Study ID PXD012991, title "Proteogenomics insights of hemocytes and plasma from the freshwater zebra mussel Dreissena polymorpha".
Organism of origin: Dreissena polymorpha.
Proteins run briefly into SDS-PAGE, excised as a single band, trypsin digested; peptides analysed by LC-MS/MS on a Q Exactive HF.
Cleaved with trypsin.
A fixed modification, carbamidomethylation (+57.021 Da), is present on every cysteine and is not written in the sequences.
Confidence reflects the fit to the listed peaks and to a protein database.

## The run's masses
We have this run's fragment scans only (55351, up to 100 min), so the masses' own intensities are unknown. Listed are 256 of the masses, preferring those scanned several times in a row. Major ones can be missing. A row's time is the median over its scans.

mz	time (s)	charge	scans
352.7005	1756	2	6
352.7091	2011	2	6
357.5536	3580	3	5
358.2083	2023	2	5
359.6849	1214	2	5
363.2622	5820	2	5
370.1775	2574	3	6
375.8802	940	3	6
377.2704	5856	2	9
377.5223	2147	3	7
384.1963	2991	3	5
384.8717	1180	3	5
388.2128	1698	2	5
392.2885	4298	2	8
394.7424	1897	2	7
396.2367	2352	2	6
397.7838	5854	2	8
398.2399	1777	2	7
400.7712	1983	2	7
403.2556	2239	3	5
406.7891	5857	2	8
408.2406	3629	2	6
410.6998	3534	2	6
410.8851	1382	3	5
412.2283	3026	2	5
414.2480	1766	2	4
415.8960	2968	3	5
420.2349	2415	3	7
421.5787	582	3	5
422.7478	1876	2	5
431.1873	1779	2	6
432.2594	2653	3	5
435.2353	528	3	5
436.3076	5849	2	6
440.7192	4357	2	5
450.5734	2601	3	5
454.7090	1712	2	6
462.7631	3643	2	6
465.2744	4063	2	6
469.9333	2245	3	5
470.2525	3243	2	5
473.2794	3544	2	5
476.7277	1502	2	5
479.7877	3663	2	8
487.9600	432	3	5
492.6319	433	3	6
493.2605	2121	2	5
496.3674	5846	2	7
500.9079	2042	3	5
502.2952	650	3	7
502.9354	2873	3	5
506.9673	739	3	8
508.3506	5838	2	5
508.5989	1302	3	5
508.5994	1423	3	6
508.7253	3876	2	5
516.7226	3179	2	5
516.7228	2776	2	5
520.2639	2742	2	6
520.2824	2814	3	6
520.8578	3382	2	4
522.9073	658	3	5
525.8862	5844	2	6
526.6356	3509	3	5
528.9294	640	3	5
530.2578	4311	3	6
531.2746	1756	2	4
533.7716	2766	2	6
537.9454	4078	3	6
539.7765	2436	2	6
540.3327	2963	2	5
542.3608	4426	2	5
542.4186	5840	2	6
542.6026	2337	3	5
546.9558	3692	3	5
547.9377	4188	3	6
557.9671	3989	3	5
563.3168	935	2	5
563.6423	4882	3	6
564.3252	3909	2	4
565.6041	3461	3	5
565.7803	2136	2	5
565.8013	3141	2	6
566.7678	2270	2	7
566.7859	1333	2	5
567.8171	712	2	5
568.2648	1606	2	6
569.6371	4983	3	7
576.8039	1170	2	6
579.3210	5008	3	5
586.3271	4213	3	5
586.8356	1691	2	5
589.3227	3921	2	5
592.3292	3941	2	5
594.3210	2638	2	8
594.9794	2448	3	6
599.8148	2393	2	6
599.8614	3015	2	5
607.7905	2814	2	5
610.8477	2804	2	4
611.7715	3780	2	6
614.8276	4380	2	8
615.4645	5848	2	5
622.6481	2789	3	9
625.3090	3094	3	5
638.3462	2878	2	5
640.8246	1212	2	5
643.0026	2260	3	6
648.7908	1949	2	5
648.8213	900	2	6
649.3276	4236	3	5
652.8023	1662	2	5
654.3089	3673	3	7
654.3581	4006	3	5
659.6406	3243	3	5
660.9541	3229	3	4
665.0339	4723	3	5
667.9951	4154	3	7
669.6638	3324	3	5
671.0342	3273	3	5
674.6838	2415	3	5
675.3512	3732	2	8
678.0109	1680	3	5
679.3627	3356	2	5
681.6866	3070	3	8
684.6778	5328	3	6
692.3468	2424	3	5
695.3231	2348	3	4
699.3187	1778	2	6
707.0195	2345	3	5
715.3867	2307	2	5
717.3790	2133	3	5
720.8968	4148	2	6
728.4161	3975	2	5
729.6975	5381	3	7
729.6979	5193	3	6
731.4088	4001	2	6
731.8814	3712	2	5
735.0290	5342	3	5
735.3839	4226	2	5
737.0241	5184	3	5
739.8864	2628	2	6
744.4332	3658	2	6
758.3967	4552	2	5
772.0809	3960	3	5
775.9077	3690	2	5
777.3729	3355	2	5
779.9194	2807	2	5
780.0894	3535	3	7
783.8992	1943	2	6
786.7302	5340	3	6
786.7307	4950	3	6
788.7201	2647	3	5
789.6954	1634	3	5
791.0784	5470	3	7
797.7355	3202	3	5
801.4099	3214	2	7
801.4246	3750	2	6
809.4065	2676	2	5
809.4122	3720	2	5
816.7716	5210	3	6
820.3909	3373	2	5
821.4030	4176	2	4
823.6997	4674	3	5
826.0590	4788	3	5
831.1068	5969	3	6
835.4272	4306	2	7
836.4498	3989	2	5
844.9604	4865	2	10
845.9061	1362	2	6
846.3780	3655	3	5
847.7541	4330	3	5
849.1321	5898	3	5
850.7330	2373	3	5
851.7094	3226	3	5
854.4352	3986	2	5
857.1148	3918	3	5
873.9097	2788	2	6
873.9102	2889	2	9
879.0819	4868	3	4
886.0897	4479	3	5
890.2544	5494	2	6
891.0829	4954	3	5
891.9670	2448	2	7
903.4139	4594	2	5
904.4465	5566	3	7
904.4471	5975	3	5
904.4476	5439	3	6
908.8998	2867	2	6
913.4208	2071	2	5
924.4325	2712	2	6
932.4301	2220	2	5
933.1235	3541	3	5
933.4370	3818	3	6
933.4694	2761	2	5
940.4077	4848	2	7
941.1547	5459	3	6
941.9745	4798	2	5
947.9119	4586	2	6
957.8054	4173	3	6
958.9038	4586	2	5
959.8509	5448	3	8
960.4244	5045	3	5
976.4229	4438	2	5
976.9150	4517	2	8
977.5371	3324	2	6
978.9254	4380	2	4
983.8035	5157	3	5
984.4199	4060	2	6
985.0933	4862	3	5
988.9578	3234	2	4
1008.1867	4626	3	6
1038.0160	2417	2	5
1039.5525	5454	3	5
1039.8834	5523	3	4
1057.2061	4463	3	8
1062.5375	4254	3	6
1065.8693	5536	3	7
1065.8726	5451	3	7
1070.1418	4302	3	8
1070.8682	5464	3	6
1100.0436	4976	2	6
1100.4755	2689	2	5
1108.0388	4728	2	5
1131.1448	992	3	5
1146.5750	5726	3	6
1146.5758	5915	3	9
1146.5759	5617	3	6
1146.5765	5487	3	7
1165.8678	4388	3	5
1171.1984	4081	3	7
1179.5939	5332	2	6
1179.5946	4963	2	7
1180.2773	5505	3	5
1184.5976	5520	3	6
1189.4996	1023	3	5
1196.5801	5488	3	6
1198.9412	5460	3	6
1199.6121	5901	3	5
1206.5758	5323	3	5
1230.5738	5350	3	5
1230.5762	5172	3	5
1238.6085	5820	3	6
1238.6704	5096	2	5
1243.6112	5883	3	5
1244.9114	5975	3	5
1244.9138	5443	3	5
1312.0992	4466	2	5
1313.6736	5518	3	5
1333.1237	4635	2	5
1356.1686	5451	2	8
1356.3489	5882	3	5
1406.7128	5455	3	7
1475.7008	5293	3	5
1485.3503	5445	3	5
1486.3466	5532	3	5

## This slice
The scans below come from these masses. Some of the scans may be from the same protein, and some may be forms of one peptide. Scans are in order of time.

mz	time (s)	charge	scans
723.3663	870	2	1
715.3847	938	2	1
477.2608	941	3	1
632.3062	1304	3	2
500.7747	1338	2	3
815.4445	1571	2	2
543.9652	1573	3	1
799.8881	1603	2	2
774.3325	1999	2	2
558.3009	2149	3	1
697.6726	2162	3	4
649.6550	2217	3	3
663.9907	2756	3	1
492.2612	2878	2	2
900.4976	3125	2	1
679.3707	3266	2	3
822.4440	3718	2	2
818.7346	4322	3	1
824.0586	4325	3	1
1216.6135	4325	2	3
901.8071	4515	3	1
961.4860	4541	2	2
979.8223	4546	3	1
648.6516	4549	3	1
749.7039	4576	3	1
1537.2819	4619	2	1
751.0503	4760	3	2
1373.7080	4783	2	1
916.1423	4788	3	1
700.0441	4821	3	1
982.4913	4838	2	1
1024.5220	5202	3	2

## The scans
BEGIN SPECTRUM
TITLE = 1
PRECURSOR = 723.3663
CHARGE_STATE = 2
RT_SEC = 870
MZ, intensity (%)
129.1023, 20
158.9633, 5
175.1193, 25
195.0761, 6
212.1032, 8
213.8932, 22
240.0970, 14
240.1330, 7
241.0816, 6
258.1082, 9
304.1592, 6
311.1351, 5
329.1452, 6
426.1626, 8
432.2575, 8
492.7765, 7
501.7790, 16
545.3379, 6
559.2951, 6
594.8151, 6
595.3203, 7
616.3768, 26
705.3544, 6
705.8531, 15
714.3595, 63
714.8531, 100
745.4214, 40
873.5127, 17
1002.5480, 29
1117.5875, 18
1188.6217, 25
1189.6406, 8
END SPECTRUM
Likeliest peptide: QEADEKEALKER [99%]
Ions assigned:
- y1, 175.1193
- b2-H2O, 240.0970
- b2-NH3, 241.0816
- b2, 258.1082
- y2, 304.1592
- b3-H2O, 311.1351
- b3, 329.1452
- b4-H2O, 426.1626
- y3, 432.2575
- y8-H2O²⁺, 492.7765
- y8²⁺, 501.7790
- y4, 545.3379
- y9²⁺, 559.2951
- y10²⁺, 594.8151
- y10²⁺ 13C, 595.3203
- y5, 616.3768
- precursor-H2O²⁺, 714.3595
- precursor-NH3²⁺, 714.8531
- y6, 745.4214
- y7, 873.5127
- y8, 1002.5480
- y9, 1117.5875
- y10, 1188.6217

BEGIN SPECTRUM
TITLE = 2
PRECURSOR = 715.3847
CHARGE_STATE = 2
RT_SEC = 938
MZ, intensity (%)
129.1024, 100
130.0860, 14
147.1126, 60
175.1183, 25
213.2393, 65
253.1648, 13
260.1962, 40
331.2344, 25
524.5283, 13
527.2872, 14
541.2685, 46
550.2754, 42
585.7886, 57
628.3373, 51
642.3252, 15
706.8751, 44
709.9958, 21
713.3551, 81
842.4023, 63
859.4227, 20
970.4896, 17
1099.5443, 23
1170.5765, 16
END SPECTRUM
Likeliest peptide: LRQEADEKEALK [99%]
Ions assigned:
- y1-H2O, 129.1024
- y1-NH3, 130.0860
- y1, 147.1126
- b2-NH3, 253.1648
- y2, 260.1962
- y3, 331.2344
- b4, 527.2872
- b9-H2O²⁺, 541.2685
- b9²⁺, 550.2754
- b10²⁺, 585.7886
- b11²⁺, 642.3252
- precursor-NH3²⁺, 706.8751
- b6, 713.3551
- b7, 842.4023
- b8, 970.4896
- b9, 1099.5443
- b10, 1170.5765

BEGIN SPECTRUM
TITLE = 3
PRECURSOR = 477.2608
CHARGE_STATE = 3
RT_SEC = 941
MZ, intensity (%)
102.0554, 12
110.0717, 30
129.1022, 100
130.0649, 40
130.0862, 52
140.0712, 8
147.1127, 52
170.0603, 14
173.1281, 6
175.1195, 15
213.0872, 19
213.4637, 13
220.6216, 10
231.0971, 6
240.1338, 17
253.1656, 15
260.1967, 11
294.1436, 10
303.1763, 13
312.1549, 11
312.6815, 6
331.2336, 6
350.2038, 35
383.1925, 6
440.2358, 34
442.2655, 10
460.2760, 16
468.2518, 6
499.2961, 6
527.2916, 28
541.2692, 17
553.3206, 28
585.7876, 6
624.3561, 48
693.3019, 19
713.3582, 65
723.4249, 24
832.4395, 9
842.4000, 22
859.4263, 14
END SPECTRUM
Same neutral mass as scan 2, at another charge and at about the same time. The peaks in common include that scan's b4, b6, b7, b10²⁺, y1, y2 and y3.
Likeliest peptide: LRQEADEKEALK [99%]
Ions assigned:
- immonium E, 102.0554
- y1-H2O, 129.1022
- y1-NH3, 130.0862
- y1, 147.1127
- b2-NH3, 253.1656
- y2, 260.1967
- y3, 331.2336
- y6-H2O²⁺, 350.2038
- y4-H2O, 442.2655
- y4, 460.2760
- a4, 499.2961
- b4, 527.2916
- b9-H2O²⁺, 541.2692
- b10²⁺, 585.7876
- b6, 713.3582
- y7, 832.4395
- b7, 842.4000
Apparently also in the isolation window: ETVALHQR (2+, m/z 477.26): y1 175.1195, b2 231.0971, y2 303.1763, y3 440.2358, y4 553.3206, y5 624.3561, y6 723.4249

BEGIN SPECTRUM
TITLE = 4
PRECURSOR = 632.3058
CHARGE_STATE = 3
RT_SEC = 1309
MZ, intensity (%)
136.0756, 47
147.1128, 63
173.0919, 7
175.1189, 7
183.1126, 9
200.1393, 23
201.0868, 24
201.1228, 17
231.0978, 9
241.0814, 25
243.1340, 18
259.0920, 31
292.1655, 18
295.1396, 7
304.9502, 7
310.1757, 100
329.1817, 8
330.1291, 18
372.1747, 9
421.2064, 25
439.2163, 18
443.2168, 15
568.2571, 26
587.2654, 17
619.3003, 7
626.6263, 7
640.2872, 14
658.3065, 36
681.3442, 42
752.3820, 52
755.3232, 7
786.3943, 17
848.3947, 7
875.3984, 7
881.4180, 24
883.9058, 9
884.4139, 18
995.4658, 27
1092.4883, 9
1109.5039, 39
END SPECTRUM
Likeliest peptide: KAEEEAKNNEALEEYK [99%]
Ions assigned:
- immonium Y, 136.0756
- y1, 147.1128
- internal-AE-CO, 173.0919
- b2-NH3, 183.1126
- b2, 200.1393
- internal-AE, 201.0868
- internal-EE-CO, 231.0978
- internal-EE-H2O, 241.0814
- internal-LE, 243.1340
- internal-EE, 259.0920
- y2-H2O, 292.1655
- y2, 310.1757
- b3, 329.1817
- internal-AEE, 330.1291
- internal-LEE, 372.1747
- y3-H2O, 421.2064
- y3, 439.2163
- y4, 568.2571
- b5, 587.2654
- y10²⁺, 619.3003
- precursor-NH3³⁺, 626.6263
- b6-H2O, 640.2872
- b6, 658.3065
- y5, 681.3442
- y6, 752.3820
- b7, 786.3943
- y14²⁺, 848.3947
- y15-NH3²⁺, 875.3984
- y7, 881.4180
- y15²⁺, 883.9058
- y15²⁺ 13C, 884.4139
- y8, 995.4658
- y9-NH3, 1092.4883
- y9, 1109.5039

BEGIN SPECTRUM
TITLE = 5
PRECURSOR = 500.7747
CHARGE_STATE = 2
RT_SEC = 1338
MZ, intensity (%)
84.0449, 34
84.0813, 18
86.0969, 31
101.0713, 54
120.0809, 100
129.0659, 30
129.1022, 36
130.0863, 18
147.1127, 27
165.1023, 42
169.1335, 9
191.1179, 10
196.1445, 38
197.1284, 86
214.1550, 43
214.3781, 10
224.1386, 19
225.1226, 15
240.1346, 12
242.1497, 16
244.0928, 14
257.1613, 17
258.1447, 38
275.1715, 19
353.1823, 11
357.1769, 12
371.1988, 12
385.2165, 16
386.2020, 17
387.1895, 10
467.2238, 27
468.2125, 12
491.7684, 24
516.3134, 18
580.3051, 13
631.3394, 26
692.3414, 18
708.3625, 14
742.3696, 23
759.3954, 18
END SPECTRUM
Likeliest peptide: QIQDLQQK [99%]
Ions assigned:
- immonium Q-NH3, 84.0449
- immonium K-NH3, 84.0813
- immonium L/I, 86.0969
- a1, 101.0713
- y1-H2O, 129.1022
- y1-NH3, 130.0863
- y1, 147.1127
- a2, 214.1550
- b2-H2O, 224.1386
- b2-NH3, 225.1226
- b2, 242.1497
- internal-QD, 244.0928
- y2-H2O, 257.1613
- y2-NH3, 258.1447
- y2, 275.1715
- b3-NH3, 353.1823
- internal-IQD, 357.1769
- y6-H2O²⁺, 371.1988
- y3-H2O, 385.2165
- y3-NH3, 386.2020
- b4-H2O, 467.2238
- b4-NH3, 468.2125
- precursor-H2O²⁺, 491.7684
- y4, 516.3134
- b5-H2O, 580.3051
- y5, 631.3394
- b6-H2O, 708.3625
- y6-NH3, 742.3696
- y6, 759.3954

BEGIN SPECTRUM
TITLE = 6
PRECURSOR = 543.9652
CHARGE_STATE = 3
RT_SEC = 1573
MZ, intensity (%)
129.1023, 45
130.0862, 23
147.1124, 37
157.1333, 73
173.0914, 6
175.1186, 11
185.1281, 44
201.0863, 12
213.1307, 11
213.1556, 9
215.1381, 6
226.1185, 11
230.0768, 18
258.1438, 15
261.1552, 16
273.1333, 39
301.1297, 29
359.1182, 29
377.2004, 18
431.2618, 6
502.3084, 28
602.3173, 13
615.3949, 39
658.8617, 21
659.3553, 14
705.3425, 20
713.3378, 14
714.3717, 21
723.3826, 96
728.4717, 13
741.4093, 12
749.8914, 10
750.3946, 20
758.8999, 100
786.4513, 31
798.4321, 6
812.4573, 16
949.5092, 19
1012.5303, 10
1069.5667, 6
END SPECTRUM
Likeliest peptide: LAEIDRVKAEQTEK [99%]
Ions assigned:
- y1-H2O, 129.1023
- y1-NH3, 130.0862
- y1, 147.1124
- a2, 157.1333
- internal-AE-CO, 173.0914
- b2, 185.1281
- internal-AE, 201.0863
- y2-H2O, 258.1438
- y3, 377.2004
- y10²⁺, 602.3173
- y11²⁺, 658.8617
- y6, 705.3425
- y12-H2O²⁺, 714.3717
- y12²⁺, 723.3826
- y13-H2O²⁺, 749.8914
- y13-NH3²⁺, 750.3946
- y13²⁺, 758.8999

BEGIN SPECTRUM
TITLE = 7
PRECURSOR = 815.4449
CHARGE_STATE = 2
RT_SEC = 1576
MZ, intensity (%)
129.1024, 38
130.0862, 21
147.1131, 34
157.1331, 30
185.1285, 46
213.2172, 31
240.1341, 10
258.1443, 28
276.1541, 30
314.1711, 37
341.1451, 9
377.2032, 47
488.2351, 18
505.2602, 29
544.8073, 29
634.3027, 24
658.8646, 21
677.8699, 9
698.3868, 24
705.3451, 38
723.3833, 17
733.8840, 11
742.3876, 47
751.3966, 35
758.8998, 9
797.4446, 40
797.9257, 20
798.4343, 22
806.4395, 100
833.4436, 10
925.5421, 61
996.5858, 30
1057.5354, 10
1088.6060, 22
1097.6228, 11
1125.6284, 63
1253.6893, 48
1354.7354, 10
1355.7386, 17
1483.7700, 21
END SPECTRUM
The same neutral mass as scan 6, in a different charge state and at about the same time. Shared peaks include scan 6's b2, y1, y3, y6, y11²⁺, y12²⁺ and y13²⁺.
Likeliest peptide: LAEIDRVKAEQTEK [99%]
Ions assigned:
- y1-H2O, 129.1024
- y1-NH3, 130.0862
- y1, 147.1131
- a2, 157.1331
- b2, 185.1285
- y2-H2O, 258.1443
- y2, 276.1541
- b3, 314.1711
- y3, 377.2032
- y4-NH3, 488.2351
- y4, 505.2602
- y9²⁺, 544.8073
- y5, 634.3027
- y11²⁺, 658.8646
- b12²⁺, 677.8699
- b6, 698.3868
- y6, 705.3451
- y12²⁺, 723.3833
- b13-NH3²⁺, 733.8840
- b13²⁺, 742.3876
- y13²⁺, 758.8998
- b7, 797.4446
- precursor-H2O²⁺, 806.4395
- y7, 833.4436
- b8, 925.5421
- b9, 996.5858
- y9, 1088.6060
- b10, 1125.6284
- b11, 1253.6893
- b12, 1354.7354
- b12 13C, 1355.7386
- b13, 1483.7700

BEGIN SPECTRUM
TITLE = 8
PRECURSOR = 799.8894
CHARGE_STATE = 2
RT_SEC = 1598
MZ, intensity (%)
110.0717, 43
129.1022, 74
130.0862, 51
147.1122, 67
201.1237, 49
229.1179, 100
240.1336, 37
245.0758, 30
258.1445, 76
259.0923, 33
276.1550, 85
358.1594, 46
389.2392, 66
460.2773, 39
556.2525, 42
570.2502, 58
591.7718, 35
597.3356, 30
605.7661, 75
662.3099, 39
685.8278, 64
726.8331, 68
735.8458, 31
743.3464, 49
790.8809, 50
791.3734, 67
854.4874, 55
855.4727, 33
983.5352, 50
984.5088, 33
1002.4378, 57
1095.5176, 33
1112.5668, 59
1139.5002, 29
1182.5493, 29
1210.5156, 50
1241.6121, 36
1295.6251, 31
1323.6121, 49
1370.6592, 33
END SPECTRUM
Likeliest peptide: LDEEEETRHALEK [98%]
Ions assigned:
- immonium H, 110.0717
- y1-H2O, 129.1022
- y1-NH3, 130.0862
- y1, 147.1122
- a2, 201.1237
- b2, 229.1179
- internal-DE, 245.0758
- y2-H2O, 258.1445
- internal-EE, 259.0923
- y2, 276.1550
- b3, 358.1594
- y3, 389.2392
- y4, 460.2773
- b9²⁺, 570.2502
- y5, 597.3356
- b10²⁺, 605.7661
- b11²⁺, 662.3099
- y11²⁺, 685.8278
- b12²⁺, 726.8331
- y12²⁺, 743.3464
- precursor-H2O²⁺, 790.8809
- precursor-NH3²⁺, 791.3734
- y7, 854.4874
- y8, 983.5352
- b8, 1002.4378
- y9, 1112.5668
- b9, 1139.5002
- b10, 1210.5156
- y10, 1241.6121
- a11, 1295.6251
- b11, 1323.6121
- y11, 1370.6592

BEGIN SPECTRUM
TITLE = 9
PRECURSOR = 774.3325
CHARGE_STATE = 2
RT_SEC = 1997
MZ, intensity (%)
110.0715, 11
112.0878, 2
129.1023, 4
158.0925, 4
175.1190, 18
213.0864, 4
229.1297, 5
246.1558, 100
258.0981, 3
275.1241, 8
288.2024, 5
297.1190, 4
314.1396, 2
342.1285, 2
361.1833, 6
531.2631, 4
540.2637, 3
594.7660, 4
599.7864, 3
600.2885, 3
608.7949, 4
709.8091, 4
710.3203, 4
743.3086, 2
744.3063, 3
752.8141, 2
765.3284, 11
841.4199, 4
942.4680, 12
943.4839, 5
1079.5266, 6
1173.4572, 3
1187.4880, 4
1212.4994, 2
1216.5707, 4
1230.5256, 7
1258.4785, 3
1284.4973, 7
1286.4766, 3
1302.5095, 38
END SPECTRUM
Likeliest peptide: no reliable match

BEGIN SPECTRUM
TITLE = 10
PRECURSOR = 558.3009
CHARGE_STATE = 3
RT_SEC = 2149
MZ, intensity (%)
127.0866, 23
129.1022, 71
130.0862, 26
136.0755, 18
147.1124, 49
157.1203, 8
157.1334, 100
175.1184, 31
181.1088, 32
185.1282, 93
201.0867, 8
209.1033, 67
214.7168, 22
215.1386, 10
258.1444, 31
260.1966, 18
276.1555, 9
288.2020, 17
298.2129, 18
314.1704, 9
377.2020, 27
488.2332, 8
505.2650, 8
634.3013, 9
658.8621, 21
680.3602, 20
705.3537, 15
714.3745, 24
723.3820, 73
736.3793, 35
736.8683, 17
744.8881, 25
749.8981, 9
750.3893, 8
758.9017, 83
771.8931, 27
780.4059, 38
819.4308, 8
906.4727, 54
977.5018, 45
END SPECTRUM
Relative to scan 7, this peptide measures about 43.01 Da heavier. Recurring here: scan 7's b2, b3, y1, y2, y3, y4, y5 and y6. Shifted by that mass, divided by the ion's charge: that scan's y11²⁺ to 680.3602, y12²⁺ to 744.8881, y13²⁺ to 780.4059.
Likeliest peptide: LAEIDRVK(carb)AEQTEK [80%]
Ions assigned:
- y1-H2O, 129.1022
- y1-NH3, 130.0862
- y1, 147.1124
- a2, 157.1334
- b2, 185.1282
- internal-AE, 201.0867
- y2-H2O, 258.1444
- y2, 276.1555
- b3, 314.1704
- y3, 377.2020
- y4-NH3, 488.2332
- y4, 505.2650
- y5, 634.3013
- y11²⁺, 680.3602
- y6, 705.3537
- y12-NH3²⁺, 736.3793
- y12²⁺, 744.8881
- y13-NH3²⁺, 771.8931
- y13²⁺, 780.4059

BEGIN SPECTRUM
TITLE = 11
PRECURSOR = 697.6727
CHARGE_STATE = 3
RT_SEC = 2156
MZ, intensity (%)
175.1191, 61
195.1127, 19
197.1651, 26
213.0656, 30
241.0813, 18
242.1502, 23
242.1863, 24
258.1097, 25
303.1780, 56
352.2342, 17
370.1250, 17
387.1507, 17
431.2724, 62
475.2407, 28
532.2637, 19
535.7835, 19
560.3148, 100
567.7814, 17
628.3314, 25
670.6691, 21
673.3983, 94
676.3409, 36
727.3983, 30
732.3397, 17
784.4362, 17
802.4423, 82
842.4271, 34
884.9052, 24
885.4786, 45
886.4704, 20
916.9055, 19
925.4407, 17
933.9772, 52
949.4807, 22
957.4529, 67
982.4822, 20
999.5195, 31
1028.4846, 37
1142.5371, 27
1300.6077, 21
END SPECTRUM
Likeliest peptide: KLQEEVDDANM(ox)ELEKQR [99%]
Ions assigned:
- y1, 175.1191
- internal-LQ, 242.1502
- b2, 242.1863
- internal-QE, 258.1097
- y2, 303.1780
- b3-H2O, 352.2342
- internal-QEE, 387.1507
- y3, 431.2724
- y7²⁺, 475.2407
- y8²⁺, 532.2637
- y9-CH4SO²⁺, 535.7835
- y4, 560.3148
- y9²⁺, 567.7814
- b5, 628.3314
- y5, 673.3983
- precursor-CH4SO³⁺, 676.3409
- b6, 727.3983
- y12²⁺, 732.3397
- y6-H2O, 784.4362
- y6, 802.4423
- b7, 842.4271
- y7-CH4SO, 885.4786
- y15-NH3²⁺, 916.9055
- y7, 949.4807
- b8, 957.4529
- y8-CH4SO, 999.5195
- b9, 1028.4846
- b10, 1142.5371
- y11-CH4SO, 1300.6077

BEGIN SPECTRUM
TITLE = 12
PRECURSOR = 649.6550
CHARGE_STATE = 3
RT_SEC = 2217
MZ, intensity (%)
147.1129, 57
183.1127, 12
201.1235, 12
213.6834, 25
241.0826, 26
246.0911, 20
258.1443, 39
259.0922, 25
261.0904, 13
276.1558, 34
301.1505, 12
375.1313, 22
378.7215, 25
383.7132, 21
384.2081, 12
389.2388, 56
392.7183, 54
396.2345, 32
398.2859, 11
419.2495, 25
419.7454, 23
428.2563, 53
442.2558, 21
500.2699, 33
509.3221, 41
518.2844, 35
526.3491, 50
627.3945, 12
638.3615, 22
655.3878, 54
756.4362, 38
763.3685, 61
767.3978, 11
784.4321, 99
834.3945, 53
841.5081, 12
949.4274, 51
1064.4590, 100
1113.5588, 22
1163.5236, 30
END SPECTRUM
Likeliest peptide: RKLQEEVDDANMELEK [99%]
Ions assigned:
- y1, 147.1129
- internal-EE-H2O, 241.0826
- internal-NM, 246.0911
- y2-H2O, 258.1443
- internal-EE, 259.0922
- internal-ME, 261.0904
- y2, 276.1558
- internal-NME, 375.1313
- b6-H2O²⁺, 383.7132
- b6-NH3²⁺, 384.2081
- y3, 389.2388
- b6²⁺, 392.7183
- b3, 398.2859
- b7²⁺, 442.2558
- y4-H2O, 500.2699
- b4-NH3, 509.3221
- y4, 518.2844
- b4, 526.3491
- a5, 627.3945
- b5-NH3, 638.3615
- b5, 655.3878
- a6, 756.4362
- y6, 763.3685
- b6-NH3, 767.3978
- b6, 784.4321
- y7, 834.3945
- y8, 949.4274
- y9, 1064.4590
- b9, 1113.5588
- y10, 1163.5236

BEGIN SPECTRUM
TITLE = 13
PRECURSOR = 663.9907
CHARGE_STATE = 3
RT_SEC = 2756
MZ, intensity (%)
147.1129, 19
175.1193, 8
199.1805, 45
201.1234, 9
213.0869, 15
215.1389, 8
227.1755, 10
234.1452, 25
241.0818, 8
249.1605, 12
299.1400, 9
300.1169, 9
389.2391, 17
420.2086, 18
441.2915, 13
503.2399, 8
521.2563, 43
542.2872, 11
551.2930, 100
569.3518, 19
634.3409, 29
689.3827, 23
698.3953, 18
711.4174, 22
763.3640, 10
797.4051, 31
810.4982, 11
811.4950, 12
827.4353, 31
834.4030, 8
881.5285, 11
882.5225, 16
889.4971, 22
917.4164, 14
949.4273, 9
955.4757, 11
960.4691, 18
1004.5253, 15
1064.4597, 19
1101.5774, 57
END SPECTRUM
Relative to scan 12, the neutral mass is about 43.01 Da heavier. The peaks in common include scan 12's y1, y3, y6, y7, y8 and y9. Moved by the same mass: scan 12's b3 to 441.2915, b4 to 569.3518, b5 to 698.3953, b6 to 827.4353.
Likeliest peptide: RK(carb)LQEEVDDANMELEK [85%]
Ions assigned:
- y1, 147.1129
- y3, 389.2391
- b3, 441.2915
- b4, 569.3518
- b5, 698.3953
- y6, 763.3640
- b6, 827.4353
- y7, 834.4030
- y8, 949.4273
- y9, 1064.4597

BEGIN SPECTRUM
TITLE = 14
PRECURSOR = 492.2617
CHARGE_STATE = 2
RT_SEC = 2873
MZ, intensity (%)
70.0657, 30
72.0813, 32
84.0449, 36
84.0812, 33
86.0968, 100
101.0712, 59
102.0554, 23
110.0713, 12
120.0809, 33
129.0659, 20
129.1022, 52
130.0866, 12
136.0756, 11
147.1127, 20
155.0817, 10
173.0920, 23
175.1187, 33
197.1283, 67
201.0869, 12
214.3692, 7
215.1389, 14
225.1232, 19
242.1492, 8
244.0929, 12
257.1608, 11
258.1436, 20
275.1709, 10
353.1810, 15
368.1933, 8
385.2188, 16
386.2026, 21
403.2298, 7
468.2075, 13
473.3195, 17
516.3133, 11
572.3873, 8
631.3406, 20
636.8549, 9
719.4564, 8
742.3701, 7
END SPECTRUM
Compared with scan 5, this peptide measures about 17.03 Da lighter. Recurring here: that scan's y1, y2, y4 and y5. Shifted by that mass: scan 5's b2 to 225.1232.
Likeliest peptide: (pyro)-QIQDLQQK [99%]
Ions assigned:
- a1, 84.0449
- immonium K-NH3, 84.0812
- immonium L/I, 86.0968
- immonium Q, 101.0712
- y1-H2O, 129.1022
- y1-NH3, 130.0866
- y1, 147.1127
- a2, 197.1283
- b2, 225.1232
- internal-IQ, 242.1492
- internal-QD, 244.0929
- y2-H2O, 257.1608
- y2-NH3, 258.1436
- y2, 275.1709
- b3, 353.1810
- y3-H2O, 385.2188
- y3-NH3, 386.2026
- y3, 403.2298
- b4, 468.2075
- y4, 516.3133
- y5, 631.3406
- y6-NH3, 742.3701

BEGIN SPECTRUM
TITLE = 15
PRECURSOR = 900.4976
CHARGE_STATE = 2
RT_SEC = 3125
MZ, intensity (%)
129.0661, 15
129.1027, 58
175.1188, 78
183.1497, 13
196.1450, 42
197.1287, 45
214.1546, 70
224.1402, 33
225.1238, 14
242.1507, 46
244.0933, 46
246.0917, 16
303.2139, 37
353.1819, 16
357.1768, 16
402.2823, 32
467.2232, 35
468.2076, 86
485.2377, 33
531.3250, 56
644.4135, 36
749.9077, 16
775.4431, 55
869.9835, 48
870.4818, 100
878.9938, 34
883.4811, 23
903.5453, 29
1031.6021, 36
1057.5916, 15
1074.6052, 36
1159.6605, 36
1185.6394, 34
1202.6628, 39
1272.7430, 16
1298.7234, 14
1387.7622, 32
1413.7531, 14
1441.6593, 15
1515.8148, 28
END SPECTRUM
Likeliest peptide: no reliable match

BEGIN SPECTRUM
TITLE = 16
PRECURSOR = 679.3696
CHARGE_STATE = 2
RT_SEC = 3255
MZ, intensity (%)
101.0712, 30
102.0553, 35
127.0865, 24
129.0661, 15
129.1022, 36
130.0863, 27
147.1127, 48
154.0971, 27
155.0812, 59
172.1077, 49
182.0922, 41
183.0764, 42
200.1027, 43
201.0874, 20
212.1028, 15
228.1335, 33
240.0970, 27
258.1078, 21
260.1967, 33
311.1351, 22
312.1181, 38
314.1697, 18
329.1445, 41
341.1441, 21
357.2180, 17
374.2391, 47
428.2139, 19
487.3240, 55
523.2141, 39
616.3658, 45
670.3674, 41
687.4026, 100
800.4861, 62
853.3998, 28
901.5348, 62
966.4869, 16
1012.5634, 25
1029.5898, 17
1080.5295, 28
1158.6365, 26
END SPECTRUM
Likeliest peptide: QAEQTLAELNIK [99%]
Ions assigned:
- a1, 101.0712
- immonium E, 102.0553
- y1-H2O, 129.1022
- y1-NH3, 130.0863
- y1, 147.1127
- a2, 172.1077
- b2-H2O, 182.0922
- b2-NH3, 183.0764
- b2, 200.1027
- internal-AE, 201.0874
- internal-LN, 228.1335
- internal-EQ-H2O, 240.0970
- internal-EQ, 258.1078
- y2, 260.1967
- b3-H2O, 311.1351
- b3-NH3, 312.1181
- internal-LAE, 314.1697
- b3, 329.1445
- y3, 374.2391
- internal-AELN, 428.2139
- y4, 487.3240
- y5, 616.3658
- precursor-H2O²⁺, 670.3674
- y6, 687.4026
- y7, 800.4861
- b8-H2O, 853.3998
- y8, 901.5348
- b9-H2O, 966.4869
- y9-NH3, 1012.5634
- y9, 1029.5898
- b10-H2O, 1080.5295
- y10, 1158.6365

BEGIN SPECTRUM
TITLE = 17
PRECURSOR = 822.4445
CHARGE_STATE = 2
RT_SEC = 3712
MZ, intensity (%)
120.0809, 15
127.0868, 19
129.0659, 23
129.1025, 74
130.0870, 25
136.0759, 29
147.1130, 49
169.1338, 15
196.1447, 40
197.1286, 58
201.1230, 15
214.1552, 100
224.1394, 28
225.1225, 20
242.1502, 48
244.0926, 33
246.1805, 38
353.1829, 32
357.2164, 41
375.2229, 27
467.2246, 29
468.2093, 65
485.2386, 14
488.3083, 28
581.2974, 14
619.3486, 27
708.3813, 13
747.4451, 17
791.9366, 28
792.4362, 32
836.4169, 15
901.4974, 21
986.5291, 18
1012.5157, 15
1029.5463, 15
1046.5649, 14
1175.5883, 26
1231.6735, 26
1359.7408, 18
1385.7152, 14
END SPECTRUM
Likeliest peptide: QIQDLQQK(carb)MIEVK [70%]
Ions assigned:
- y1-H2O, 129.1025
- y1-NH3, 130.0870
- y1, 147.1130
- a2, 214.1552
- b2-H2O, 224.1394
- b2-NH3, 225.1225
- b2, 242.1502
- internal-QD, 244.0926
- y2, 246.1805
- b3-NH3, 353.1829
- y3-H2O, 357.2164
- y3, 375.2229
- b4-H2O, 467.2246
- b4-NH3, 468.2093
- b4, 485.2386
- y4, 488.3083
- b5-NH3, 581.2974
- y5, 619.3486
- y8-NH3, 1029.5463
- y8, 1046.5649
- y11-NH3, 1385.7152

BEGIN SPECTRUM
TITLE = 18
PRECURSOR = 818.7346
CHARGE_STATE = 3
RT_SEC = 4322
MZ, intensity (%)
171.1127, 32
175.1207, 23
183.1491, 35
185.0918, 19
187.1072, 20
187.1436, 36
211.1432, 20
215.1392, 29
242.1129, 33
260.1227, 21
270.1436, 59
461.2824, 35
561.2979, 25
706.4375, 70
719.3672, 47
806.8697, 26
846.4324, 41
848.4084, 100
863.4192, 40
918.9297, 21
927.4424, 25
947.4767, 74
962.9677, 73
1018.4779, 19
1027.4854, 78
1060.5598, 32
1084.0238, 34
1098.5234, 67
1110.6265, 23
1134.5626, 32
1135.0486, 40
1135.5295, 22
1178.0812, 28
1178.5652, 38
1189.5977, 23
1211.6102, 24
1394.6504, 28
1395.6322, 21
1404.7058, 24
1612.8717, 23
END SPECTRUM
Likeliest peptide: VSTLEAQLADSQELVEEETRGK plus a sodium ion in place of a proton (+21.982 Da), site not determined [90%]
Ions assigned:
- b2, 187.1072
- internal-TL-CO, 187.1436
- internal-TL, 215.1392
- b3-H2O, 270.1436
- y4, 461.2824
- y6, 719.3672
- y14²⁺, 806.8697
- y7, 848.4084
- y15²⁺, 863.4192
- y16-NH3²⁺, 918.9297
- y16²⁺, 927.4424
- y8, 947.4767
- y17²⁺, 962.9677
- y18-H2O²⁺, 1018.4779
- y18²⁺, 1027.4854
- y9, 1060.5598
- y19²⁺, 1084.0238
- y20²⁺, 1134.5626
- y21²⁺, 1178.0812
- y10, 1189.5977
- b13, 1394.6504
- y12, 1404.7058

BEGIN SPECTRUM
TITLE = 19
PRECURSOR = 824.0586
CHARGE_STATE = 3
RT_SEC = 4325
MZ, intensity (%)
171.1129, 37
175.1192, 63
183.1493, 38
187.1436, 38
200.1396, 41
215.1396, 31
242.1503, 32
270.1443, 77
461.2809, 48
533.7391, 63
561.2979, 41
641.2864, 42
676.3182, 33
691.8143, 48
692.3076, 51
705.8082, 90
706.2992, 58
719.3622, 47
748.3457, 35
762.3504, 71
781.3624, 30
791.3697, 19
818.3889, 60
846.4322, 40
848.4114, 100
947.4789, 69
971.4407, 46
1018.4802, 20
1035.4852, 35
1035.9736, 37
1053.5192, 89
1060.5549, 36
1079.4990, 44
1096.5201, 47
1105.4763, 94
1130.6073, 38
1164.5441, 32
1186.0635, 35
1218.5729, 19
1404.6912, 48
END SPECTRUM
Likeliest peptide: VSTLEAQLADSQELVEEETRGK, carrying a calcium ion in place of two protons (+37.947 Da) at an undetermined site [40%]
Ions assigned:
- b3-H2O, 270.1443
- y4, 461.2809
- y6, 719.3622
- precursor-NH3³⁺, 818.3889
- y7, 848.4114
- y8, 947.4789
- y18²⁺, 1035.4852
- y9, 1060.5549
- y21²⁺, 1186.0635
- y12, 1404.6912

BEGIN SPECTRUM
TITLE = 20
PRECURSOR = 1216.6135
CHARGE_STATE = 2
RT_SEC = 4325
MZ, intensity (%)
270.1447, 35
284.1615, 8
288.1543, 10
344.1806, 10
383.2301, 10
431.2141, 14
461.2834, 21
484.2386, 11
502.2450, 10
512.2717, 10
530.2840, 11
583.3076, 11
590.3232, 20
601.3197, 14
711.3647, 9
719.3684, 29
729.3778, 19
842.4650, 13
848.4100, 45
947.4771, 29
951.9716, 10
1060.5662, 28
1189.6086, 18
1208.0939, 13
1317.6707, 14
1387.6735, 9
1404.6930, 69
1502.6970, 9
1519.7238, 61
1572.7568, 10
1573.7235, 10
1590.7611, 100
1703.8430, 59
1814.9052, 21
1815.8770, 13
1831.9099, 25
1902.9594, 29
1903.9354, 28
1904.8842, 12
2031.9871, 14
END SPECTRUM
Relative to scan 18, the neutral mass is about 21.97 Da lighter. Shared peaks include scan 18's y4, y6, y7, y8, y9, y10 and y12. Moved by the same mass, divided by the ion's charge: scan 18's y17²⁺ to 951.9716.
Likeliest peptide: VSTLEAQLADSQELVEEETRGK [99%]
Ions assigned:
- b3-H2O, 270.1447
- b3, 288.1543
- internal-TLE, 344.1806
- b4-H2O, 383.2301
- internal-STLE, 431.2141
- y4, 461.2834
- b5-H2O, 512.2717
- b5, 530.2840
- b6-H2O, 583.3076
- y5, 590.3232
- b6, 601.3197
- b7-H2O, 711.3647
- y6, 719.3684
- b7, 729.3778
- b8, 842.4650
- y7, 848.4100
- y8, 947.4771
- y17²⁺, 951.9716
- y9, 1060.5662
- y10, 1189.6086
- precursor-NH3²⁺, 1208.0939
- y11, 1317.6707
- y12-NH3, 1387.6735
- y12, 1404.6930
- y13-NH3, 1502.6970
- y13, 1519.7238
- y14-H2O, 1572.7568
- y14-NH3, 1573.7235
- y14, 1590.7611
- y15, 1703.8430
- y16, 1831.9099
- y17, 1902.9594
- y18, 2031.9871

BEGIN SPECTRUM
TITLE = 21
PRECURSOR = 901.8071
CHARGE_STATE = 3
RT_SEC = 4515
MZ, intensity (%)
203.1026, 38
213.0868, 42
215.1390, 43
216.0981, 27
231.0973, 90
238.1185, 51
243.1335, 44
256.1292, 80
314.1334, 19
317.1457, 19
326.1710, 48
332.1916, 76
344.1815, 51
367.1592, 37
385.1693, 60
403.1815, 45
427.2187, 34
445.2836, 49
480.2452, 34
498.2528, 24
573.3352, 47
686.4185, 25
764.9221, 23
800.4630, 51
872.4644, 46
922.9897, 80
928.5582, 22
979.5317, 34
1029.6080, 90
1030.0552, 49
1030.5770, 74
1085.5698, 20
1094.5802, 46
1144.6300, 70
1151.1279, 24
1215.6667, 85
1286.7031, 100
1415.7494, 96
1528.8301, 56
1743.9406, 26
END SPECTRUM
Likeliest peptide: ATTELETLTSQLEAADTKNIQLGQK [99%]
Ions assigned:
- internal-TT, 203.1026
- internal-TE-H2O, 213.0868
- internal-TL, 215.1390
- internal-SQ, 216.0981
- internal-TE, 231.0973
- internal-EL, 243.1335
- b3-H2O, 256.1292
- internal-TSQ, 317.1457
- internal-TEL-H2O, 326.1710
- y3, 332.1916
- internal-TEL, 344.1815
- b4-H2O, 385.1693
- b4, 403.1815
- y4, 445.2836
- b5-H2O, 498.2528
- y5, 573.3352
- y6, 686.4185
- y14²⁺, 764.9221
- y7, 800.4630
- y16²⁺, 872.4644
- y17²⁺, 922.9897
- y8, 928.5582
- y18²⁺, 979.5317
- y9, 1029.6080
- y19²⁺, 1030.0552
- y20-H2O²⁺, 1085.5698
- y20²⁺, 1094.5802
- y10, 1144.6300
- y21²⁺, 1151.1279
- y11, 1215.6667
- y12, 1286.7031
- y13, 1415.7494
- y14, 1528.8301
- y16, 1743.9406

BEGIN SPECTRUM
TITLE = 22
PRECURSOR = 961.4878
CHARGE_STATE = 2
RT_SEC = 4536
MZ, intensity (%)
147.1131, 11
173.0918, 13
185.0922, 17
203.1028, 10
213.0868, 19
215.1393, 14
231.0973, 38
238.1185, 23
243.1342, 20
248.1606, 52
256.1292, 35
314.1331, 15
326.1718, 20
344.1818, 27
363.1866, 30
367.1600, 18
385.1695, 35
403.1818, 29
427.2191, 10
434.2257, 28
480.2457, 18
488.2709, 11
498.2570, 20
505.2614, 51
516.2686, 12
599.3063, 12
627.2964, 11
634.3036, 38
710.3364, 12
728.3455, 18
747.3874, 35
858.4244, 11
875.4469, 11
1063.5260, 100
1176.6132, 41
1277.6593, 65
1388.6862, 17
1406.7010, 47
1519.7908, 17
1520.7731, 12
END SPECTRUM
Relative to scan 21, this peptide measures about 781.44 Da lighter. Recurring here: that scan's b4. Shifted by that mass: scan 21's y10 to 363.1866 (y3 here), y11 to 434.2257 (y4 here), y12 to 505.2614 (y5 here), y13 to 634.3036 (y6 here), y14 to 747.3874 (y7 here).
Likeliest peptide: ATTELETLTSQLEAADTK [99%]
Ions assigned:
- y1, 147.1131
- b2, 173.0918
- internal-TT-H2O, 185.0922
- internal-TT, 203.1028
- internal-TE-H2O, 213.0868
- internal-TL, 215.1393
- internal-TE, 231.0973
- internal-EL, 243.1342
- y2, 248.1606
- b3-H2O, 256.1292
- internal-TEL-H2O, 326.1718
- internal-TEL, 344.1818
- y3, 363.1866
- b4-H2O, 385.1695
- b4, 403.1818
- y4, 434.2257
- a5, 488.2709
- b5-H2O, 498.2570
- y5, 505.2614
- b5, 516.2686
- b6-H2O, 627.2964
- y6, 634.3036
- b7-H2O, 728.3455
- y7, 747.3874
- y8-NH3, 858.4244
- y8, 875.4469
- y10, 1063.5260
- y11, 1176.6132
- y12, 1277.6593
- y13-H2O, 1388.6862
- y13, 1406.7010
- y14, 1519.7908

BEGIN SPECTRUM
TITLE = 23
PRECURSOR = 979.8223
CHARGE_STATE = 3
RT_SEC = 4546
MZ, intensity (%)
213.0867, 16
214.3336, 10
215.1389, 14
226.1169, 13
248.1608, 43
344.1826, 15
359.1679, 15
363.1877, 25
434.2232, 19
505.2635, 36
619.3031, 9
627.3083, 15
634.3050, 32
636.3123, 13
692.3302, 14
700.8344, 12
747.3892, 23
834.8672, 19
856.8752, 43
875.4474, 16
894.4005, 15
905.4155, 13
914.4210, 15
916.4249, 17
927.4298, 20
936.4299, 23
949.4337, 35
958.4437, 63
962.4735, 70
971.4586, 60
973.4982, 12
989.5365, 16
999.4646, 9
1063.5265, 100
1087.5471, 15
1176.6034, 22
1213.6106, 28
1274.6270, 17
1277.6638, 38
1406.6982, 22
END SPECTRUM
Compared with scan 22, this peptide measures about 1015.48 Da heavier. Recurring here: that scan's y5, y6, y7, y8, y10, y11, y12 and y13.
Likeliest peptide: AEQTEKASK(carb)ATTELETLTSQLEAADTK [60%]; alternatively AEQTEK(carb)ASKATTELETLTSQLEAADTK [25%]
The fragments leave the site open.
Ions assigned for the leading candidate:
- internal-TL, 215.1389
- y2, 248.1608
- internal-TEL, 344.1826
- y3, 363.1877
- y4, 434.2232
- y5, 505.2635
- y6, 634.3050
- b12-H2O²⁺, 636.3123
- b13-H2O²⁺, 700.8344
- y7, 747.3892
- y8, 875.4474
- y9, 962.4735
- b9-NH3, 999.4646
- y10, 1063.5265
- b10, 1087.5471
- y11, 1176.6034
- y12, 1277.6638
- y13, 1406.6982

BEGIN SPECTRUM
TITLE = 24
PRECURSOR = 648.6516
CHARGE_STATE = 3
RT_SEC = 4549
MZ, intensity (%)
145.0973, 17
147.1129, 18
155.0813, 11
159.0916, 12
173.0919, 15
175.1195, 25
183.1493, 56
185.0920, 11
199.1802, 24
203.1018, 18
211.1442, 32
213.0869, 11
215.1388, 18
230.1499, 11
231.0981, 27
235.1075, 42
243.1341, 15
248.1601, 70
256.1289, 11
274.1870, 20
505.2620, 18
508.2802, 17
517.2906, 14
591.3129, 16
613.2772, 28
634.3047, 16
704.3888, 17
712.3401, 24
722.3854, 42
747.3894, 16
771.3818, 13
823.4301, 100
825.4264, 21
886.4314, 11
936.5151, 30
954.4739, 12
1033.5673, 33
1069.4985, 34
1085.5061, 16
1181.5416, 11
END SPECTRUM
Likeliest peptide: no reliable match

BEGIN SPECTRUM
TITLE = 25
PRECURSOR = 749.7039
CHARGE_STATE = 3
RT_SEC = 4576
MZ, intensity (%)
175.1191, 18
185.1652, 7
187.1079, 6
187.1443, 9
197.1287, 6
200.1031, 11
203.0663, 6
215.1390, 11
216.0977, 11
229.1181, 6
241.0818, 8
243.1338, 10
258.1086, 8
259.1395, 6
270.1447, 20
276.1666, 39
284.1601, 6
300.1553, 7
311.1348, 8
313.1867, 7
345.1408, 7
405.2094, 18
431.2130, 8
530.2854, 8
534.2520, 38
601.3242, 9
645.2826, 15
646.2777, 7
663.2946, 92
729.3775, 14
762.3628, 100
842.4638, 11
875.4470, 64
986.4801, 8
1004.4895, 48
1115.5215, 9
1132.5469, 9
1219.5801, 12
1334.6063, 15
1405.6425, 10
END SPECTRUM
Relative to scan 20, the neutral mass is about 185.12 Da lighter. Shared peaks include that scan's b5, b6, b7 and b8. Shifted by that mass: scan 20's y4 to 276.1666 (y2 here), y5 to 405.2094 (y3 here), y6 to 534.2520 (y4 here), y7 to 663.2946 (y5 here), y8 to 762.3628 (y6 here).
Likeliest peptide: VSTLEAQLADSQELVEEETR [99%]
Ions assigned:
- y1, 175.1191
- b2, 187.1079
- internal-TL-CO, 187.1443
- internal-TL-H2O, 197.1287
- internal-AQ, 200.1031
- internal-DS, 203.0663
- internal-TL, 215.1390
- internal-SQ, 216.0977
- internal-VE, 229.1181
- internal-LE, 243.1338
- internal-QE, 258.1086
- y2-NH3, 259.1395
- b3-H2O, 270.1447
- y2, 276.1666
- internal-LAD, 300.1553
- internal-AQL, 313.1867
- internal-SQE, 345.1408
- y3, 405.2094
- internal-STLE, 431.2130
- b5, 530.2854
- y4, 534.2520
- b6, 601.3242
- y5-H2O, 645.2826
- y5, 663.2946
- b7, 729.3775
- y6, 762.3628
- b8, 842.4638
- y7, 875.4470
- y8-H2O, 986.4801
- y8, 1004.4895
- y9-NH3, 1115.5215
- y9, 1132.5469
- y10, 1219.5801
- y11, 1334.6063
- y12, 1405.6425

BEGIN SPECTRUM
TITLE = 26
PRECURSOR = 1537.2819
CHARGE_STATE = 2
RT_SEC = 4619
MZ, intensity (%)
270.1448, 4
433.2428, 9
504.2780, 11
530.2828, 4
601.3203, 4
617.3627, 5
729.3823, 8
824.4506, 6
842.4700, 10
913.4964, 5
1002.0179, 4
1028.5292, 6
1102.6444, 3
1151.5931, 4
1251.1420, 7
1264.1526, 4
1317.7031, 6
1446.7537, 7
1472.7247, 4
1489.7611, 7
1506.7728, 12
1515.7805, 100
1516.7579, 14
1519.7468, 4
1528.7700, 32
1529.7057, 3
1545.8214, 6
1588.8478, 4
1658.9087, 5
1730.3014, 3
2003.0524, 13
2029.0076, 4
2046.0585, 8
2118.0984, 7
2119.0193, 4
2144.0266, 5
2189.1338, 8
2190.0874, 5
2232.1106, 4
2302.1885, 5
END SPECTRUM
Likeliest peptide: VSTLEAQLADSQELVEEETRGK(carb)LAAQSK [30%]
Ions assigned:
- b3-H2O, 270.1448
- y4, 433.2428
- y5, 504.2780
- b5, 530.2828
- b6, 601.3203
- y6, 617.3627
- b7, 729.3823
- b8-H2O, 824.4506
- b8, 842.4700
- b9, 913.4964
- b10, 1028.5292
- y10, 1102.6444
- y23-NH3²⁺, 1264.1526
- y13-NH3, 1472.7247
- y13, 1489.7611
- precursor-NH3²⁺, 1528.7700
- y14, 1588.8478
- y18-NH3, 2029.0076
- y18, 2046.0585
- y19-NH3, 2144.0266
- y20, 2232.1106

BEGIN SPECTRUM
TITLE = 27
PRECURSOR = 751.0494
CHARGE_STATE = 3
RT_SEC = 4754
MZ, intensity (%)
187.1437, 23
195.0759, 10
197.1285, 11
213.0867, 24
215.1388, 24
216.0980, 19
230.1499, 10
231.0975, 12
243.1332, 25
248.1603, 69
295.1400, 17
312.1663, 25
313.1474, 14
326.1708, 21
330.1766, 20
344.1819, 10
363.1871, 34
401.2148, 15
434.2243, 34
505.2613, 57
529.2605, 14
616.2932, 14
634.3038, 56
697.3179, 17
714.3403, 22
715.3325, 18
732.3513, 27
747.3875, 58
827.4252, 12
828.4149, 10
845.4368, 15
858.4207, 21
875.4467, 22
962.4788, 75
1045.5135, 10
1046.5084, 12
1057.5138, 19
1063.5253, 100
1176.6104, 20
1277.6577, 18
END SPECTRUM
Compared with scan 22, this peptide measures about 329.17 Da heavier. Recurring here: that scan's y4, y5, y6, y7, y8, y10, y11 and y12. Moved by the same mass: scan 22's b4 to 732.3513 (b7 here), b5 to 845.4368 (b8 here).
Likeliest peptide: ASK(carb)ATTELETLTSQLEAADTK [90%]
Ions assigned:
- internal-TL-CO, 187.1437
- internal-TL-H2O, 197.1285
- internal-TE-H2O, 213.0867
- internal-TL, 215.1388
- internal-SQ, 216.0980
- y2-H2O, 230.1499
- internal-TE, 231.0975
- internal-EL, 243.1332
- y2, 248.1603
- b3-H2O, 312.1663
- b3-NH3, 313.1474
- internal-TEL-H2O, 326.1708
- b3, 330.1766
- internal-TEL, 344.1819
- y3, 363.1871
- b4, 401.2148
- y4, 434.2243
- y5, 505.2613
- b10-H2O²⁺, 529.2605
- y6-H2O, 616.2932
- y6, 634.3038
- b7-H2O, 714.3403
- b7, 732.3513
- y7, 747.3875
- b8-H2O, 827.4252
- b8-NH3, 828.4149
- b8, 845.4368
- y8-NH3, 858.4207
- y8, 875.4467
- y9, 962.4788
- y10-H2O, 1045.5135
- y10-NH3, 1046.5084
- b10-H2O, 1057.5138
- y10, 1063.5253
- y11, 1176.6104
- y12, 1277.6577

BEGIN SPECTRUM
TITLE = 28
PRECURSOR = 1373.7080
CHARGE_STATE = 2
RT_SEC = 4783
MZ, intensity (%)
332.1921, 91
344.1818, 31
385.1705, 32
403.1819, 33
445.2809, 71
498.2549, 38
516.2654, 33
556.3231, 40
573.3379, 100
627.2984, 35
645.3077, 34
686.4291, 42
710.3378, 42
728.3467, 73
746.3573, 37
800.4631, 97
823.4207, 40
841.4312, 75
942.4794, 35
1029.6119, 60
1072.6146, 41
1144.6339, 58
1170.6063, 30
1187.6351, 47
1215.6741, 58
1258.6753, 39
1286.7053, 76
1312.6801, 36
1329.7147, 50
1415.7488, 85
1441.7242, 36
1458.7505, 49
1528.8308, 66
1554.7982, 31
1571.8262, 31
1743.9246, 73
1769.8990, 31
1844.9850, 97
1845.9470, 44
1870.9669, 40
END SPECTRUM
Likeliest peptide: unknown

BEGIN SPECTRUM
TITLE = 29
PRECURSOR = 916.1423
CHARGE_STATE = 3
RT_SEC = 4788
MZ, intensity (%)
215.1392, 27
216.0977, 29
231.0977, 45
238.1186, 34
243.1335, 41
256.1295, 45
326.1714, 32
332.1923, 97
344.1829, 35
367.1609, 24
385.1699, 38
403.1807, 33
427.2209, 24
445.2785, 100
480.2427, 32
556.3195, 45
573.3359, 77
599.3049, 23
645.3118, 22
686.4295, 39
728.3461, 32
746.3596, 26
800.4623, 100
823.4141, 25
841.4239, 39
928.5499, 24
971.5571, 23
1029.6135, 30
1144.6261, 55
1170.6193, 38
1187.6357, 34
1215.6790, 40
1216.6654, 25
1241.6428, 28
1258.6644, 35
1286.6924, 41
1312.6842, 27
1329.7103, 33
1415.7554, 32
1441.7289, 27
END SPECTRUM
Likeliest peptide: no peptide assigned

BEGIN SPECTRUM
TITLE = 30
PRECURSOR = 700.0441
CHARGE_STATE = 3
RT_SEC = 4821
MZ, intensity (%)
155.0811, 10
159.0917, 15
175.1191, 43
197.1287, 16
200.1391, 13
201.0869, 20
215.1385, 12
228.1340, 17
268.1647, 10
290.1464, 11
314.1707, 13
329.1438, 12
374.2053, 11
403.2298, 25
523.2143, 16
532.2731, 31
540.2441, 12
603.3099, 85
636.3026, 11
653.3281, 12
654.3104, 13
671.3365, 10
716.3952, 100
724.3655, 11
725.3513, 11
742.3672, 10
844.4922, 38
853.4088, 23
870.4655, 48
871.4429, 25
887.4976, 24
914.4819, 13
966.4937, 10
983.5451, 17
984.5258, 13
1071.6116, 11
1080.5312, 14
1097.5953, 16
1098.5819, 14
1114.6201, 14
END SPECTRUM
Compared with scan 16, this peptide measures about 740.39 Da heavier. Shared peaks include that scan's b3. Shifted by that mass: scan 16's y1 to 887.4976 (y7 here), y3 to 1114.6201 (y9 here).
Likeliest peptide: QAEQTLAELNIK(carb)LAEIDR [90%]
Ions assigned:
- y1, 175.1191
- internal-TL-H2O, 197.1287
- internal-LN-CO, 200.1391
- internal-AE, 201.0869
- internal-TL, 215.1385
- internal-LN, 228.1340
- y2, 290.1464
- internal-LAE, 314.1707
- b3, 329.1438
- y3, 403.2298
- y4, 532.2731
- b5-H2O, 540.2441
- y5, 603.3099
- b6-H2O, 653.3281
- b6-NH3, 654.3104
- b6, 671.3365
- y6, 716.3952
- b7-H2O, 724.3655
- b7-NH3, 725.3513
- b7, 742.3672
- b8-H2O, 853.4088
- y7-NH3, 870.4655
- y7, 887.4976
- b9-H2O, 966.4937
- y8-NH3, 983.5451
- b10-H2O, 1080.5312
- y9-NH3, 1097.5953
- y9, 1114.6201

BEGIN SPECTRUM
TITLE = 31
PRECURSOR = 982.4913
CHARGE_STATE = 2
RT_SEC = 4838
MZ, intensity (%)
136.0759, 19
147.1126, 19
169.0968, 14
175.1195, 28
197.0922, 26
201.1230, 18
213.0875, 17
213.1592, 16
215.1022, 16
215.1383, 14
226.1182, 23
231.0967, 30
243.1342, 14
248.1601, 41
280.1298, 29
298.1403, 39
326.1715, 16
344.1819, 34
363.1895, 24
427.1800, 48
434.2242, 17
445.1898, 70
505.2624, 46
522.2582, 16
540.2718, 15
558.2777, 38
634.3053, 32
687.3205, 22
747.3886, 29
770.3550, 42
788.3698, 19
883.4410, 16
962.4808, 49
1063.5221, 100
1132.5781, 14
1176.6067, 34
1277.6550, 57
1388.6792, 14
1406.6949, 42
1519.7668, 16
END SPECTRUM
Against scan 22, this peptide measures about 42.01 Da heavier. Shared peaks include that scan's y5, y6, y7, y10, y11, y12, y13 and y14. Moved by the same mass: that scan's b2 to 215.1022, b4 to 445.1898, b5 to 558.2777.
Likeliest peptide: (ac)-ATTELETLTSQLEAADTK [85%]
Ions assigned:
- y1, 147.1126
- b2-H2O, 197.0922
- internal-TE-H2O, 213.0875
- b2, 215.1022
- internal-TL, 215.1383
- internal-TE, 231.0967
- internal-EL, 243.1342
- y2, 248.1601
- b3-H2O, 298.1403
- internal-TEL-H2O, 326.1715
- internal-TEL, 344.1819
- y3, 363.1895
- b4-H2O, 427.1800
- y4, 434.2242
- b4, 445.1898
- y5, 505.2624
- b5-H2O, 540.2718
- b5, 558.2777
- y6, 634.3053
- b6, 687.3205
- y7, 747.3886
- b7-H2O, 770.3550
- b7, 788.3698
- b8-H2O, 883.4410
- y9, 962.4808
- y10, 1063.5221
- y11, 1176.6067
- y12, 1277.6550
- y13-H2O, 1388.6792
- y13, 1406.6949
- y14, 1519.7668

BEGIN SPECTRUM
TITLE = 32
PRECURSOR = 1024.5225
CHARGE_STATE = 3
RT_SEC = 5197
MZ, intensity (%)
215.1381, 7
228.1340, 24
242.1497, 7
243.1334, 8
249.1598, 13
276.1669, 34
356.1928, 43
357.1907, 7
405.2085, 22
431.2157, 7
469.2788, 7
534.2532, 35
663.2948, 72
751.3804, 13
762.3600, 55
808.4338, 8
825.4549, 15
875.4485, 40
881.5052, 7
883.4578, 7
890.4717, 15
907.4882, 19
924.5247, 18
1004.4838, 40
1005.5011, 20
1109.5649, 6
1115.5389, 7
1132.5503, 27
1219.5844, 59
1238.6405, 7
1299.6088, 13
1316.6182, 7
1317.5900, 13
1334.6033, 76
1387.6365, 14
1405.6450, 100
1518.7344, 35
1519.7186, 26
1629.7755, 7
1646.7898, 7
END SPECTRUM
Against scan 25, this peptide measures about 824.46 Da heavier. The peaks in common include that scan's y5, y6, y7, y8, y9, y10, y11 and y12.
Likeliest peptide: NIQLGQK(carb)VSTLEAQLADSQELVEEETR [90%]
Ions assigned:
- internal-TL, 215.1381
- b2, 228.1340
- internal-IQ, 242.1497
- internal-LE, 243.1334
- y2, 276.1669
- b3, 356.1928
- internal-GQK(carb), 357.1907
- y3, 405.2085
- internal-STLE, 431.2157
- b4, 469.2788
- y4, 534.2532
- y5, 663.2948
- y6, 762.3600
- b7-NH3, 808.4338
- b7, 825.4549
- y7, 875.4485
- b8-NH3, 907.4882
- b8, 924.5247
- y8, 1004.4838
- y9, 1132.5503
- y10, 1219.5844
- y11-NH3, 1317.5900
- y11, 1334.6033
- y12-H2O, 1387.6365
- y12, 1405.6450
- y13, 1518.7344
- y14-NH3, 1629.7755
- y14, 1646.7898

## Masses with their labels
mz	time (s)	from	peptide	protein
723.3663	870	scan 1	QEADEKEALKER	Myosin motor domain-containing protein (A0A9D4RDQ0)
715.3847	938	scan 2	LRQEADEKEALK	Myosin motor domain-containing protein (A0A9D4RDQ0)
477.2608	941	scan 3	LRQEADEKEALK	Myosin motor domain-containing protein (A0A9D4RDQ0)
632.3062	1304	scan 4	KAEEEAKNNEALEEYK	Myosin motor domain-containing protein (A0A9D4RDQ0)
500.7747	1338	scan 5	QIQDLQQK	Myosin motor domain-containing protein (A0A9D4RDQ0)
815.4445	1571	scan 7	LAEIDRVKAEQTEK	Myosin motor domain-containing protein (A0A9D4RDQ0)
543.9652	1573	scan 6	LAEIDRVKAEQTEK	Myosin motor domain-containing protein (A0A9D4RDQ0)
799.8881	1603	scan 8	LDEEEETRHALEK	Myosin motor domain-containing protein (A0A9D4RDQ0)
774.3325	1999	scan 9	unlabelled	-
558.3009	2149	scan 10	LAEIDRVK(carb)AEQTEK (uncertain)	Myosin motor domain-containing protein (A0A9D4RDQ0), if the peptide is right
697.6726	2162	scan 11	KLQEEVDDANM(ox)ELEKQR	Myosin motor domain-containing protein (A0A9D4RDQ0)
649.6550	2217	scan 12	RKLQEEVDDANMELEK	Myosin motor domain-containing protein (A0A9D4RDQ0)
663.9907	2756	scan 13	RK(carb)LQEEVDDANMELEK	Myosin motor domain-containing protein (A0A9D4RDQ0)
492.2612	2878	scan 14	(pyro)-QIQDLQQK	Myosin motor domain-containing protein (A0A9D4RDQ0)
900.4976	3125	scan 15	unlabelled	-
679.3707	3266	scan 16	QAEQTLAELNIK	Myosin motor domain-containing protein (A0A9D4RDQ0)
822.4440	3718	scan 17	QIQDLQQK(carb)MIEVK (uncertain)	Myosin motor domain-containing protein (A0A9D4RDQ0), if the peptide is right
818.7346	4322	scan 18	VSTLEAQLADSQELVEEETRGK + a sodium ion in place of a proton (+21.982 Da) (site open)	Myosin motor domain-containing protein (A0A9D4RDQ0)
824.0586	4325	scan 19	VSTLEAQLADSQELVEEETRGK with a calcium ion in place of two protons (+37.947 Da) (unlocalised) (only a guess)	Myosin motor domain-containing protein (A0A9D4RDQ0), if the peptide is right
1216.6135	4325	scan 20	VSTLEAQLADSQELVEEETRGK	Myosin motor domain-containing protein (A0A9D4RDQ0)
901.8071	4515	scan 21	ATTELETLTSQLEAADTKNIQLGQK	Myosin motor domain-containing protein (A0A9D4RDQ0)
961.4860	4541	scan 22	ATTELETLTSQLEAADTK	Myosin motor domain-containing protein (A0A9D4RDQ0)
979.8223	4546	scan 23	AEQTEKASK(carb)ATTELETLTSQLEAADTK (site uncertain)	Myosin motor domain-containing protein (A0A9D4RDQ0)
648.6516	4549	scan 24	unlabelled	-
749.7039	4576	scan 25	VSTLEAQLADSQELVEEETR	Myosin motor domain-containing protein (A0A9D4RDQ0)
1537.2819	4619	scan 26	VSTLEAQLADSQELVEEETRGK(carb)LAAQSK (only a guess)	Myosin motor domain-containing protein (A0A9D4RDQ0), if the peptide is right
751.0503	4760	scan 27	ASK(carb)ATTELETLTSQLEAADTK	Myosin motor domain-containing protein (A0A9D4RDQ0)
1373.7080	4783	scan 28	unlabelled	-
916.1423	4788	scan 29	unlabelled	-
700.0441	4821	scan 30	QAEQTLAELNIK(carb)LAEIDR	Myosin motor domain-containing protein (A0A9D4RDQ0)
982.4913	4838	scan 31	(ac)-ATTELETLTSQLEAADTK	Myosin motor domain-containing protein (A0A9D4RDQ0)
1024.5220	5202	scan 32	NIQLGQK(carb)VSTLEAQLADSQELVEEETR	Myosin motor domain-containing protein (A0A9D4RDQ0)

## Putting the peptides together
- Scans 1, 2, 3, 4, 5, 6, 7, 8, 11, 12, 13, 14, 16, 18, 20, 21, 22, 23, 25, 27, 30, 31 and 32: 17 peptides of Myosin motor domain-containing protein (DPMN_026642, A0A9D4RDQ0). These scans cover residues 1149-1224, 1231-1265, 1272-1287 and 1316-1333 of its 1856 residues. Scans 10, 17, 19 and 26 may belong here too.